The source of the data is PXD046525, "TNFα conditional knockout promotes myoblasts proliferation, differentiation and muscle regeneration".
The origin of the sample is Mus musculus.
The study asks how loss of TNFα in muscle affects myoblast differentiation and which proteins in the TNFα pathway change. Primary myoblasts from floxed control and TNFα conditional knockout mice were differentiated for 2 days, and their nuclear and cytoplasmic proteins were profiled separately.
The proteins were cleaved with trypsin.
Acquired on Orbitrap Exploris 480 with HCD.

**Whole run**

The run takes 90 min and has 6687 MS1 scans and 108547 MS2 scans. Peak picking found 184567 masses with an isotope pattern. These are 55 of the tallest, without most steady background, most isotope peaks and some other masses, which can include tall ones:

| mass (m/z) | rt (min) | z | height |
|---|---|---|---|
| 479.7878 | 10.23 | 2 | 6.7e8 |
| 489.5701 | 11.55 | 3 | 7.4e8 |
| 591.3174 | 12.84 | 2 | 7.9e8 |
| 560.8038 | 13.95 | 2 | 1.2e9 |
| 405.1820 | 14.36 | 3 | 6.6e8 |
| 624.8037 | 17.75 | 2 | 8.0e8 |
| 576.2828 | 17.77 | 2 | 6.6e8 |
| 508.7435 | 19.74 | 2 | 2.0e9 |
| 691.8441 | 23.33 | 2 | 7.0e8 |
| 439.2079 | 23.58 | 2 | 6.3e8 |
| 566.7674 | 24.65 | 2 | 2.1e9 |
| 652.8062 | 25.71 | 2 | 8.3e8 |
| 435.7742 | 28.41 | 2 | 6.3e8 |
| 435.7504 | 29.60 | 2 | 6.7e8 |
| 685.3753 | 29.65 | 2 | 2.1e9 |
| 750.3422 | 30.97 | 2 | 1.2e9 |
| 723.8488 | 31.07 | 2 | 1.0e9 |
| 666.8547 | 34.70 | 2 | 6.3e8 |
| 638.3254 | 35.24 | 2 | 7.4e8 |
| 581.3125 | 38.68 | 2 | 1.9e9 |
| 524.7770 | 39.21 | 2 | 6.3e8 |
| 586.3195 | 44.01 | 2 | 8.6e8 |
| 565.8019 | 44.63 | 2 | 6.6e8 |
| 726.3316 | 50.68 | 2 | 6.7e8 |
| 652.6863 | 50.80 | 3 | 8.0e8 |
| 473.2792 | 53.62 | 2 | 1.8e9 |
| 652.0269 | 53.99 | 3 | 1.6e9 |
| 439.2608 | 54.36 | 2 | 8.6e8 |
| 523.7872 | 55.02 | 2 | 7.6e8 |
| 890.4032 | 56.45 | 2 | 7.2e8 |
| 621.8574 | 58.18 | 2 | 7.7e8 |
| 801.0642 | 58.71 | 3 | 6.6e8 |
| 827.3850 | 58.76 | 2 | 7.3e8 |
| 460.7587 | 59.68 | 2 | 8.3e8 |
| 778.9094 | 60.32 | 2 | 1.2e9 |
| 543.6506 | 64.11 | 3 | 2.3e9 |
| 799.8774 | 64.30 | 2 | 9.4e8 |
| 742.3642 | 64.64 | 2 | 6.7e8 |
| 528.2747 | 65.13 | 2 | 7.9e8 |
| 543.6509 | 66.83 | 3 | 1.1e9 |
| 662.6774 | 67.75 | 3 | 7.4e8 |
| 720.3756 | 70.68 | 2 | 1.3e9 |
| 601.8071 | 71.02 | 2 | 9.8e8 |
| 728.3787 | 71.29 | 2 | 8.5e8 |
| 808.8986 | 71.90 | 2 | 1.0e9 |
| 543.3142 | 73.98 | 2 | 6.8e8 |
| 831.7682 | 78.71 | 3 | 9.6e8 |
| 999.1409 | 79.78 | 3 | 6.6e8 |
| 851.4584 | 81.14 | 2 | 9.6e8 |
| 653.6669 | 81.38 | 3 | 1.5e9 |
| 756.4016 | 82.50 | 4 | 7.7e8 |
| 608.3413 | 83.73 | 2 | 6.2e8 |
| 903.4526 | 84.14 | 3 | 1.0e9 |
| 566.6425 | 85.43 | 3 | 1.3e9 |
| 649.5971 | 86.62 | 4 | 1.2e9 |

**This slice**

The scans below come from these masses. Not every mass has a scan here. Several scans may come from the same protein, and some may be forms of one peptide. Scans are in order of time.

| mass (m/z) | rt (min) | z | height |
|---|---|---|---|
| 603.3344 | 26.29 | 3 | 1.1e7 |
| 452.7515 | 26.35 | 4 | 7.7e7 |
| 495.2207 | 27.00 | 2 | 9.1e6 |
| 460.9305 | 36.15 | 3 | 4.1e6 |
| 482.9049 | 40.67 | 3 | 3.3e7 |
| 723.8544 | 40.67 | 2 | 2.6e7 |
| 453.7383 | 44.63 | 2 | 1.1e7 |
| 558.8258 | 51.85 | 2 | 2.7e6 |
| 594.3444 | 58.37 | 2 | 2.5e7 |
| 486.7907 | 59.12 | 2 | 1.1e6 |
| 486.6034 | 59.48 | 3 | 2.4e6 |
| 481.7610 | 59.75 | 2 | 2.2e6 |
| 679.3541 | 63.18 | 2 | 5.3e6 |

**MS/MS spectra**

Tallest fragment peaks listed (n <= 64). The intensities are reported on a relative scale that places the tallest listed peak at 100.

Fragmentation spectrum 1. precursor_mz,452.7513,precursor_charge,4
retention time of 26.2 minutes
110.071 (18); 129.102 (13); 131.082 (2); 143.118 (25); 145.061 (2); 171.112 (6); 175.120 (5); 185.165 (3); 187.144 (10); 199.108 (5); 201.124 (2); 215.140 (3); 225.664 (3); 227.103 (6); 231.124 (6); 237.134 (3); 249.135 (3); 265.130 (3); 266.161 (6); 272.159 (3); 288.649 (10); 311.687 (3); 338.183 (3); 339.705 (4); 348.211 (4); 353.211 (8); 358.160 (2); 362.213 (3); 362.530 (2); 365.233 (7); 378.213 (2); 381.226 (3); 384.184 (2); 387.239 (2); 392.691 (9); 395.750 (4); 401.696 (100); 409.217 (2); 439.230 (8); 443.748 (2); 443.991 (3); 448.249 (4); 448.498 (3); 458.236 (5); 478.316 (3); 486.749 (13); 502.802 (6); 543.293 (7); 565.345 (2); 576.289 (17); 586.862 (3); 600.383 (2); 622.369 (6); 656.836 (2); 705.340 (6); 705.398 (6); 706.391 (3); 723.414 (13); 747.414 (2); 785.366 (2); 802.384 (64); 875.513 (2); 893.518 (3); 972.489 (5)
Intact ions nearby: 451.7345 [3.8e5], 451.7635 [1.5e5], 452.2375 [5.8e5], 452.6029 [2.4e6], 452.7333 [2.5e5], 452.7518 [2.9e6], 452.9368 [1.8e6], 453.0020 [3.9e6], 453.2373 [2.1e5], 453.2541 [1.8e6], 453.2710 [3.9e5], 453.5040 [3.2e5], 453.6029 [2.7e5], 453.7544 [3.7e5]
Peaks accounted for: y1 +R 175.12; y2 +Y 338.18; y3 +T 439.23; y4 +H 576.29; y4^2 288.65; y5 +E 705.34; y6 +P 802.38; y6^2 401.70; y7^2 +I 458.24; y8 +G 972.49; y8^2 486.75; y9^2 +L 543.29; y9^3 362.53; b2 +KH 266.16; b3 +V 365.23; b4 +L 478.32; b5 +S 565.35; b6 +G 622.37; b6^2 311.69; b7 +T 723.41; b7^2 362.21; b9 +LG 893.52; y6-NH3 785.37; y6-H2O^2 392.69; y12-H2O^2 656.84; b2-NH3 249.14; b7-H2O 705.40; b7-NH3 706.39; b7-H2O^2 353.21; b9-H2O 875.51; parent-H2O^4 448.25; parent-NH3^4 448.50; int LG-CO 143.12; int SG 145.06; int LG 171.11; int TL-CO 187.14; int PE-CO 199.11; int LS 201.12; int TL 215.14; int PE 227.10; int HV 237.13; int GTL 272.16; imm. H 110.07
Peptide candidates:
- KHVLSGTLGIPEHTYR: confident, 99%
Protein: Thy-1 membrane glycoprotein (Thy1, P01831)

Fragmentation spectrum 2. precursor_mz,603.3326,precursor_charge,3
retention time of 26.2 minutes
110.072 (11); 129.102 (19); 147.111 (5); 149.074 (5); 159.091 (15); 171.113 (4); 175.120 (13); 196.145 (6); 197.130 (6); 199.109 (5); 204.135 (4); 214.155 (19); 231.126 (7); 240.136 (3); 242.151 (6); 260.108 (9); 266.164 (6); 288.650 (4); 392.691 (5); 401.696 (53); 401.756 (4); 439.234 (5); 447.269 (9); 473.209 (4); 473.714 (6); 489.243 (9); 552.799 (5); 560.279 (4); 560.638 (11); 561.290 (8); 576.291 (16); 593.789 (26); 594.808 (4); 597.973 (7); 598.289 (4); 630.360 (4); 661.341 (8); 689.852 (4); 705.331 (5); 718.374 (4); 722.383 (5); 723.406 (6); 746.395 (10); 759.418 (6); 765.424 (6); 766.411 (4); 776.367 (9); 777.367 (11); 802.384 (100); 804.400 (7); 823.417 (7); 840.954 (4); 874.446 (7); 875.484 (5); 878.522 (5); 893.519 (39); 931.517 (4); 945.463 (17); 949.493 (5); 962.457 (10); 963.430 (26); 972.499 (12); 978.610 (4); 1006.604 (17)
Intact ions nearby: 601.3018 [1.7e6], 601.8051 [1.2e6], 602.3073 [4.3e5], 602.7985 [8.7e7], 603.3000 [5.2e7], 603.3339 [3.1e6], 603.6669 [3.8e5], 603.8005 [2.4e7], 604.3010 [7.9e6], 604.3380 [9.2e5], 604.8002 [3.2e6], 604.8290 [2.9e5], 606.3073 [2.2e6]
The same neutral mass as scan 1, at another charge and at about the same time. Shared peaks include that scan's y1, y3, y4, y4^2, y5, y6, y6^2 and y8.
Peaks accounted for: y1 +R 175.12; y3 +TY 439.23; y4 +H 576.29; y4^2 288.65; y5 +E 705.33; y6 +P 802.38; y6^2 401.70; y8 +GI 972.50; y13^2 722.38; y15^3 +HV 560.64; b2 +KH 266.16; b7 723.41; b9 +LG 893.52; b9^2 447.27; b10 +I 1006.60; y6-H2O^2 392.69; a10 978.61; int LG 171.11; imm. H 110.07
Peptide candidates:
- KHVLSGTLGIPEHTYR: confident, 99%
Protein: Thy-1 membrane glycoprotein (Thy1, P01831)

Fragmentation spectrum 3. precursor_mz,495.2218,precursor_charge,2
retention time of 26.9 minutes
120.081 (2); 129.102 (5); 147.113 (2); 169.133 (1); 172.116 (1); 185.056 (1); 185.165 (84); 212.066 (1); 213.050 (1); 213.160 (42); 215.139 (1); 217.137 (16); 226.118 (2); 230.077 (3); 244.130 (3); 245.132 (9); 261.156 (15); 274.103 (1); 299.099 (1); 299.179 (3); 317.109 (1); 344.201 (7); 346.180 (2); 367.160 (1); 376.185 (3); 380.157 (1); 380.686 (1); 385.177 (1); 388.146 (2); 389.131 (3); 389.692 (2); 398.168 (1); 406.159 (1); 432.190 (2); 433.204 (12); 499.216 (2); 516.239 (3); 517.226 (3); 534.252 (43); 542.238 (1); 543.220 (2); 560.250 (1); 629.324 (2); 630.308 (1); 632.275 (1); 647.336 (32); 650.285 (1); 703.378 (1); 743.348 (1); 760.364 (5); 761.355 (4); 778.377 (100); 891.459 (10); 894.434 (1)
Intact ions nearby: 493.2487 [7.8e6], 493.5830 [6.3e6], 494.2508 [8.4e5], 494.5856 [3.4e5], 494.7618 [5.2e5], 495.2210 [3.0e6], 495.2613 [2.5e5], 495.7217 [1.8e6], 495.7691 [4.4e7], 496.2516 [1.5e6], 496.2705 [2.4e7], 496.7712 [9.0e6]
Peaks accounted for: y3 +HEF 432.19; y4 +Q 560.25; y6 +SI 760.36; y6^2 380.69; b2 +DN 230.08; b3 +S 317.11; y4-H2O 542.24; y4-NH3 543.22; y6-NH3 743.35; b2-H2O 212.07; b2-NH3 213.05; b3-H2O 299.10; imm. F 120.08
Peptide candidates:
- DNSIQHEF: leaning, 75%
Protein: Thy-1 membrane glycoprotein (Thy1, P01831), if the peptide is right

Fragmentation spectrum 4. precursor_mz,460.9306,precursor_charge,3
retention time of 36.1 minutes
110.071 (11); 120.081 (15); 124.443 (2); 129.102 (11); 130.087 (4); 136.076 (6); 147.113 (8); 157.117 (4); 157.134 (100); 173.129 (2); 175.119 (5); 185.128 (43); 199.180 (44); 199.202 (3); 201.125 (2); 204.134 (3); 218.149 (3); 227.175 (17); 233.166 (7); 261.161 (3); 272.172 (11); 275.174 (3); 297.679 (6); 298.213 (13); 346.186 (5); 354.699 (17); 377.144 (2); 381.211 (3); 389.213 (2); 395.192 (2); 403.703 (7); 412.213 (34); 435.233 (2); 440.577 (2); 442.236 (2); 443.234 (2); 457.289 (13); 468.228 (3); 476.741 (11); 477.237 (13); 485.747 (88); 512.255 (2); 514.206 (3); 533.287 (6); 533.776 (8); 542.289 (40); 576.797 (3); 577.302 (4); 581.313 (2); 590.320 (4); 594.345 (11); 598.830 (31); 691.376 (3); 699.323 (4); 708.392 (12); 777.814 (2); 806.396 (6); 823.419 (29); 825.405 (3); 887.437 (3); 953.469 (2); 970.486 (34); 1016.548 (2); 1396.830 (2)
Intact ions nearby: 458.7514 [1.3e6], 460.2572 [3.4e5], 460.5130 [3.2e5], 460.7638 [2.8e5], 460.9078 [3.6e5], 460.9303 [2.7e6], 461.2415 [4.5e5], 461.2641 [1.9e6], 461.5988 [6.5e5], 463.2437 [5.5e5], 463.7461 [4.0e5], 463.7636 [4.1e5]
Peaks accounted for: y1 +R 175.12; y2 +P 272.17; y4 +GK 457.29; y5 +H 594.35; y5^2 297.68; y6 +N 708.39; y6^2 354.70; y7 +N[Deamidated] 823.42; y7^2 412.21; y8 +F 970.49; y8^2 485.75; y9^2 +I 542.29; y10^2 +L 598.83; b2 +AI 185.13; b3 +L 298.21; y6-NH3^2 346.19; y7-NH3 806.40; y7-NH3^2 403.70; y8-NH3^2 477.24; y9-NH3^2 533.78; y10-NH3^2 590.32; a2 157.13; int IL-CO 199.18; int IL 227.18; int IF-CO 233.17; int IF 261.16; int FN[Deamidated]N 377.14; int FN[Deamidated]NH 514.21; imm. H 110.07; imm. F 120.08
Peptide candidates:
- AILIFN[Deamidated]NHGKPR: confident, 99%
Protein: AP-3 complex subunit sigma-1 (Ap3s1, Q9DCR2)

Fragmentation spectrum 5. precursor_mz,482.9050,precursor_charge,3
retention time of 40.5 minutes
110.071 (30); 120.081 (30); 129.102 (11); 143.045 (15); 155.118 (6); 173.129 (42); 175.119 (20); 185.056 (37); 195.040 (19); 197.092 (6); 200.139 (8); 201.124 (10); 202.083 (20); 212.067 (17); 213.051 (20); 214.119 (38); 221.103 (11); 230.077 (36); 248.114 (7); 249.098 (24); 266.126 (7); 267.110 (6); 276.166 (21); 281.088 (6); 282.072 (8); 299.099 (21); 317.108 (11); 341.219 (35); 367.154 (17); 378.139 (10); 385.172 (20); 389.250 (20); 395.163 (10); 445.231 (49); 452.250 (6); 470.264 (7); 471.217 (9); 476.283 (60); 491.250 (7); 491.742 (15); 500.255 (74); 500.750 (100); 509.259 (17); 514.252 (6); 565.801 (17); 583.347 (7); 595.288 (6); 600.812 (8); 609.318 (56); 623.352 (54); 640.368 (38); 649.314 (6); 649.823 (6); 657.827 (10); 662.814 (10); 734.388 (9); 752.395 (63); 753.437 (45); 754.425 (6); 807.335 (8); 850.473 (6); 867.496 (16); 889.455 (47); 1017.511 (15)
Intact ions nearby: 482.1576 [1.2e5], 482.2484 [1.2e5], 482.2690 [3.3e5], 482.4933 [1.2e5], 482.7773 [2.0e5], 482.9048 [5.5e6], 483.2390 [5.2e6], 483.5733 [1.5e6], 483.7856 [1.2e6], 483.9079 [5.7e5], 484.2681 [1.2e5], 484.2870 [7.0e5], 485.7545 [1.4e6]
Peaks accounted for: y1 +R 175.12; y2 +T 276.17; y3 +L 389.25; y4 +S 476.28; y5 +F 623.35; y6 +E 752.40; y7 +H 889.46; y7^2 445.23; y8 +Q 1017.51; y8^2 509.26; y9^2 +I 565.80; y10^2 +S 609.32; b2 +DN 230.08; b3 +S 317.11; y6-H2O 734.39; y8-H2O^2 500.26; y8-NH3^2 500.75; y11-NH3^2 657.83; b2-H2O 212.07; b2-NH3 213.05; b3-H2O 299.10; b7-NH3 807.34; a2 202.08; int SI-CO 173.13; int SI 201.12; int HE-H2O 249.10; int QH 266.13; int HE 267.11; imm. H 110.07; imm. F 120.08
Peptide candidates:
- DNSIQHEFSLTR: confident, 99%
Protein: Thy-1 membrane glycoprotein (Thy1, P01831)

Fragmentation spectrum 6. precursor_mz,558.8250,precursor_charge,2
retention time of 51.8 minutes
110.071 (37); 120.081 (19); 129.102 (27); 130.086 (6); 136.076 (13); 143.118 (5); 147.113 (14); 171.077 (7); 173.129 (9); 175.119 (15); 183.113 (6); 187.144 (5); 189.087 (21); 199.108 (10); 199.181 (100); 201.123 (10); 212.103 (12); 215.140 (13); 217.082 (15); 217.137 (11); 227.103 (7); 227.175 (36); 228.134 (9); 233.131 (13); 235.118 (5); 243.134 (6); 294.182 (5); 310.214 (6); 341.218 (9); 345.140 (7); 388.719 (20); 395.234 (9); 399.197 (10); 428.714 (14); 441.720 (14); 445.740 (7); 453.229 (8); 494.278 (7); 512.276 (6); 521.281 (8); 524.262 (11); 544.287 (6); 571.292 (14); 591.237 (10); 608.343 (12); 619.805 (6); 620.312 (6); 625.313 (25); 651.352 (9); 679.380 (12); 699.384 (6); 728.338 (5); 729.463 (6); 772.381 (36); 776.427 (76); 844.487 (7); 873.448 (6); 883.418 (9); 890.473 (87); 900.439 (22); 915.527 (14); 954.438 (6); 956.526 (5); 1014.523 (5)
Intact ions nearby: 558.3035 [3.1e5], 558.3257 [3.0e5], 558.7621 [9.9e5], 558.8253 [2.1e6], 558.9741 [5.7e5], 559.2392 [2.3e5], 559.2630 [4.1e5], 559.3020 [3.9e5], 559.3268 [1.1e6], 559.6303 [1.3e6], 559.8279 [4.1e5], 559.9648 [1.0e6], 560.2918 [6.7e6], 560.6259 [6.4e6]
Peaks accounted for: y1 +K 147.11; y2 +F 294.18; y5 +NVT 608.34; y6 +A 679.38; y7 +P 776.43; y7^2 388.72; y8 +N 890.47; y8^2 445.74; b2 +LI 227.18; b3 +N 341.22; y1-H2O 129.10; y1-NH3 130.09; y8-NH3 873.45; a2 199.18; int VT-CO 173.13; int VT-H2O 183.11; int VT 201.12; int NP 212.10; int IN 228.13; imm. F 120.08
Peptide candidates:
- LINPANVTFK: confident, 99%
Protein: Acyl-protein thioesterase 1 (Lypla1, P97823)

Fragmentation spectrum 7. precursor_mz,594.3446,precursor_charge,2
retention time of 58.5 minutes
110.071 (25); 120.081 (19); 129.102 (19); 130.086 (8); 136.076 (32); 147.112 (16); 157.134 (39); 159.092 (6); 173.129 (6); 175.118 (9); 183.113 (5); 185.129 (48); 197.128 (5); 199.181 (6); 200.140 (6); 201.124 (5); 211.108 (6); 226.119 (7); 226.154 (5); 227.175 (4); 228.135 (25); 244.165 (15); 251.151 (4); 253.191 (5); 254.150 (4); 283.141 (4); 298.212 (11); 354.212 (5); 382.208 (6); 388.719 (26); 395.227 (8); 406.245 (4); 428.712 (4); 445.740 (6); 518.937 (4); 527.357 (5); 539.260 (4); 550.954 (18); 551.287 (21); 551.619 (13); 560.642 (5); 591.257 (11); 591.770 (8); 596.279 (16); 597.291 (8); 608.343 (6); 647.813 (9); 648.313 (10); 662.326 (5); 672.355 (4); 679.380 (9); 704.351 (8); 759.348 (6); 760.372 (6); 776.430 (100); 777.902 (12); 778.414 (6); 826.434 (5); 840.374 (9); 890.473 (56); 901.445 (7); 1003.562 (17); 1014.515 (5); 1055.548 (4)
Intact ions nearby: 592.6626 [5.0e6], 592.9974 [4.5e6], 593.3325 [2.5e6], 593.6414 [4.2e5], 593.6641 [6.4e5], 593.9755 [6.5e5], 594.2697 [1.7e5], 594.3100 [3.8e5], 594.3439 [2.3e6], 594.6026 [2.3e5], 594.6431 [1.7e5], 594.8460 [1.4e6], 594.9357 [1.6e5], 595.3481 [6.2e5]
Against scan 6, the neutral mass is about 71.04 Da heavier. Shared peaks include that scan's y1, y5, y6, y7, y7^2, y8 and y8^2. Shifted by that mass: that scan's b2 to 298.21 (b3 here).
Peaks accounted for: y1 +K 147.11; y3 +TF 395.23; y5 +NV 608.34; y6 +A 679.38; y7 +P 776.43; y7^2 388.72; y8 +N 890.47; y8^2 445.74; y9 +I 1003.56; b2 +AL 185.13; b3 +I 298.21; y1-H2O 129.10; y1-NH3 130.09; a2 157.13; int VT-CO 173.13; int VT-H2O 183.11; int LI-CO 199.18; int IN-CO 200.14; int VT 201.12; int LI 227.18; int IN 228.14; int NPA 283.14; int PANV 382.21; imm. F 120.08
Peptide candidates:
- ALINPANVTFK: confident, 99%
Protein: Acyl-protein thioesterase 1 (Lypla1, P97823)

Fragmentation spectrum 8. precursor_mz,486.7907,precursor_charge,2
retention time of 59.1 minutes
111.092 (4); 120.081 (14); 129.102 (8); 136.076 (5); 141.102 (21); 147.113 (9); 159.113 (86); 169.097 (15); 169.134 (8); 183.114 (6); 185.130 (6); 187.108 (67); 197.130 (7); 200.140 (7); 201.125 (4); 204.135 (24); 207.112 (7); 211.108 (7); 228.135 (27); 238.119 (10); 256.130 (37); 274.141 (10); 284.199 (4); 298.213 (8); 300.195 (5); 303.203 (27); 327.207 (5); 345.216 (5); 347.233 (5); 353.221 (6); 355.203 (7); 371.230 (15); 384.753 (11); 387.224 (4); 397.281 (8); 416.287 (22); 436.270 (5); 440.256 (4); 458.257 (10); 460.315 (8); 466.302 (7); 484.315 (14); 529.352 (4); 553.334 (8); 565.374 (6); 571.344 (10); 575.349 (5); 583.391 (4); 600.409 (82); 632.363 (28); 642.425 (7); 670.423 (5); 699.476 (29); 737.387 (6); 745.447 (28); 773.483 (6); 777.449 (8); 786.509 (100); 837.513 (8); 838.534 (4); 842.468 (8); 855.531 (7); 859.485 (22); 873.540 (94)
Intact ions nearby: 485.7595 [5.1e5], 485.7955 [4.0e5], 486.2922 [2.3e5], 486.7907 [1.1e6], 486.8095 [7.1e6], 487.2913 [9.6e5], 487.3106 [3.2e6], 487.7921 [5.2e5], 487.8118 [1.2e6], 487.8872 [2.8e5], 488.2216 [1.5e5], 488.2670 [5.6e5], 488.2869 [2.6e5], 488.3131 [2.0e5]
Peaks accounted for: y1 +K 147.11; y3 +SI 347.23; y4 +I 460.32; y6 +GD 632.36; y7 +I 745.45; y8 +N 859.49; b2 +IN 228.14; y1-H2O 129.10; y8-NH3 842.47; b2-NH3 211.11; a2 200.14
Peptide candidates:
- INIGDISIK: fairly confident, 90%
Protein: AP-3 complex subunit sigma-1 (Ap3s1, Q9DCR2)

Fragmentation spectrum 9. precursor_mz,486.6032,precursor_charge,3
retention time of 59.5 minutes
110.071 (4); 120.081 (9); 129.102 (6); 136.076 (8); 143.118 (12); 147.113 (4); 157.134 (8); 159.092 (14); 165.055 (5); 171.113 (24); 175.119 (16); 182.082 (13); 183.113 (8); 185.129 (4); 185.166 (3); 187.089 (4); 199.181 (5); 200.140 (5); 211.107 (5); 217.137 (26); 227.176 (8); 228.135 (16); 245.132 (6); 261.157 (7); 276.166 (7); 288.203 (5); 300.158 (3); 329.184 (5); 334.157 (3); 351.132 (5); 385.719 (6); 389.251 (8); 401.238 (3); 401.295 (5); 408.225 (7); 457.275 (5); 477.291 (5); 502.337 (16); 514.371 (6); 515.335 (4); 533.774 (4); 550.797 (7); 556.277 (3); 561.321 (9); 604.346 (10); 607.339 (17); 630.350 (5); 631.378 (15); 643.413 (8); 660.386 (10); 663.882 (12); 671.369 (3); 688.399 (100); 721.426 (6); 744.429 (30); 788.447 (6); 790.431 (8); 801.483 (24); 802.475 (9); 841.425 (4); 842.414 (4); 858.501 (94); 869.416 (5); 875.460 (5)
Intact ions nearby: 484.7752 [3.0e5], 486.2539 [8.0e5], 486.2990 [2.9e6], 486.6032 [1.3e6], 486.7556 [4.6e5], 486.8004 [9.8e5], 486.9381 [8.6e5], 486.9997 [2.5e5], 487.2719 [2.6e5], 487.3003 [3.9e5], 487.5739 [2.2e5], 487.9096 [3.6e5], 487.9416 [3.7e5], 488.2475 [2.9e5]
Peaks accounted for: y1 +K 147.11; y3 +GG 261.16; y4 +F 408.23; y7 +SLL 721.43; y10^2 +NQH 550.80; y11^2 +L 607.34; y12^2 +L 663.88; b2 +ML 245.13; y1-H2O 129.10; a2 217.14; imm. H 110.07; imm. F 120.08
Peptide candidates:
- MLLNQHSLLFGGK: fairly confident, 90%
Protein: [Pyruvate dehydrogenase (acetyl-transferring)] kinase isozyme 1, mitochondrial (Pdk1, Q8BFP9)
Probable second peptide in the scan: IGIGELITR [z=2] - b2 171.11; y1 175.12; y2 276.17; y3 389.25; y4 502.34; y5 631.38; y6 688.40; y7 801.48; y8 858.50

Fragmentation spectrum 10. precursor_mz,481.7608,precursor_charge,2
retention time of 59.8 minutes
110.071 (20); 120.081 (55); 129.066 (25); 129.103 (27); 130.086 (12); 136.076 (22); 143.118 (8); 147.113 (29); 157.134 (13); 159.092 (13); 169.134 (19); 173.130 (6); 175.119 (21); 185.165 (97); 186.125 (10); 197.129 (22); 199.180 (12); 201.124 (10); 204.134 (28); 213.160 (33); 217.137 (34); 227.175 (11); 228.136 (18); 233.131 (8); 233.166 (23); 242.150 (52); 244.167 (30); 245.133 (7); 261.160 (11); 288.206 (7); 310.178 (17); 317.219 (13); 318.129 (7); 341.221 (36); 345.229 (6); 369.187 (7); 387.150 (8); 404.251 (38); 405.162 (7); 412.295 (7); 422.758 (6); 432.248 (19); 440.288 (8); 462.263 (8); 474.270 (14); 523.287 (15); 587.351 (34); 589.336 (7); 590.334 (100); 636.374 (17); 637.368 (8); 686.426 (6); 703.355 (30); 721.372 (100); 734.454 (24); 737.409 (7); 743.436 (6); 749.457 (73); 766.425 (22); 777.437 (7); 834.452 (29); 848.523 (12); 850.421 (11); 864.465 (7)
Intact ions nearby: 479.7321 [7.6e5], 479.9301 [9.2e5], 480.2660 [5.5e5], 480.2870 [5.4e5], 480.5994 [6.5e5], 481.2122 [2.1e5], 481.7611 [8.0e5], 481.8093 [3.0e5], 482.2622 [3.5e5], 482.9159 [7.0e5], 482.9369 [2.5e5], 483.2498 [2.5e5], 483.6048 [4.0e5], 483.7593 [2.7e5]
Peaks accounted for: no ion series assigned
Peptide candidates: unidentified

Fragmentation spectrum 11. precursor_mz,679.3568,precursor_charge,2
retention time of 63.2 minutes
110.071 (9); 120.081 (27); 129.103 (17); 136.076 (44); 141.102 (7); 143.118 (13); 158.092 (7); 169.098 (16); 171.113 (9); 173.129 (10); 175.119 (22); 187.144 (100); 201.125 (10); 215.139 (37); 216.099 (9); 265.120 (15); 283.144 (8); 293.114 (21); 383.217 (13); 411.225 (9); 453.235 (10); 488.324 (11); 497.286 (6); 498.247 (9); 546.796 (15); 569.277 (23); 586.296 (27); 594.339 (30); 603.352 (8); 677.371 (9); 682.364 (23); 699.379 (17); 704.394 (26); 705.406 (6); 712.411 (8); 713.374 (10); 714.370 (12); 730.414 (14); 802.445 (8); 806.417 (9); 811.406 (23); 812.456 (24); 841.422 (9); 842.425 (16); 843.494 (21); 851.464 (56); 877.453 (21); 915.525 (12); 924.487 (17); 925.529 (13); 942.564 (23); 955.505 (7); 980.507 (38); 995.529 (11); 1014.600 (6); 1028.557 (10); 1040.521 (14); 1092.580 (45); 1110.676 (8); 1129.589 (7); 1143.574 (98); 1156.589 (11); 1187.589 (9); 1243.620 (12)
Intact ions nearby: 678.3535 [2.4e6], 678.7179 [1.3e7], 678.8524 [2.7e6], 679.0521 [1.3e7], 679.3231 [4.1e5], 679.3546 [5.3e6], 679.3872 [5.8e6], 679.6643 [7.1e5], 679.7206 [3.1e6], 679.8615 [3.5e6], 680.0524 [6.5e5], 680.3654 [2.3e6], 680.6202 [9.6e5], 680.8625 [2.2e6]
Peaks accounted for: y1 +R 175.12; y4 +TVI 488.32; y5 +D 603.35; y6 +T 704.39; y7 +F 851.46; y8 +E 980.51; y9 +Y 1143.57; b2 +TI 215.14; y1-NH3 158.09; a2 187.14; imm. F 120.08; imm. Y 136.08
Peptide candidates:
- TIYEFTDTVIR: confident, 98%
Protein: [Pyruvate dehydrogenase (acetyl-transferring)] kinase isozyme 1, mitochondrial (Pdk1, Q8BFP9)

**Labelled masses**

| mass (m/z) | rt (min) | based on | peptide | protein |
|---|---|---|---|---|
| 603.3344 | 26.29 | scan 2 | KHVLSGTLGIPEHTYR | Thy1 |
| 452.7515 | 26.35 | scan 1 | KHVLSGTLGIPEHTYR | Thy1 |
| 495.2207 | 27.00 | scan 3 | DNSIQHEF (uncertain) | Thy1, if the peptide is right |
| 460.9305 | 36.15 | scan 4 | AILIFN[Deamidated]NHGKPR | Ap3s1 |
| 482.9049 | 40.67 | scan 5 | DNSIQHEFSLTR | Thy1 |
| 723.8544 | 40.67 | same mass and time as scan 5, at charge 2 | DNSIQHEFSLTR | Thy1 |
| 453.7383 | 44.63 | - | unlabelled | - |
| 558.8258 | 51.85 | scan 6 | LINPANVTFK | Lypla1 |
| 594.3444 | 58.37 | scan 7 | ALINPANVTFK | Lypla1 |
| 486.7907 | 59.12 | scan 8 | INIGDISIK | Ap3s1 |
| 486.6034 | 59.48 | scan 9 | MLLNQHSLLFGGK | Pdk1 |
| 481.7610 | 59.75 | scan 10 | unlabelled | - |
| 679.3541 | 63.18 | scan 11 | TIYEFTDTVIR | Pdk1 |

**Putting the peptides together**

- Scans 1, 2 and 5: 2 peptides of Thy-1 membrane glycoprotein (Thy1, P01831). These scans cover residues 46-57 and 61-76 of its 162 residues. Scan 3 may belong here too.
- Scans 4 and 8: 2 peptides of AP-3 complex subunit sigma-1 (Ap3s1, Q9DCR2). These scans cover residues 4-15 and 177-185 of its 193 residues.
- Scans 6 and 7: 2 peptides of Acyl-protein thioesterase 1 (Lypla1, P97823). These scans cover residues 191-201 of its 230 residues.
- Scans 9 and 11: 2 peptides of [Pyruvate dehydrogenase (acetyl-transferring)] kinase isozyme 1, mitochondrial (Pdk1, Q8BFP9). These scans cover residues 134-144 and 193-205 of its 434 residues.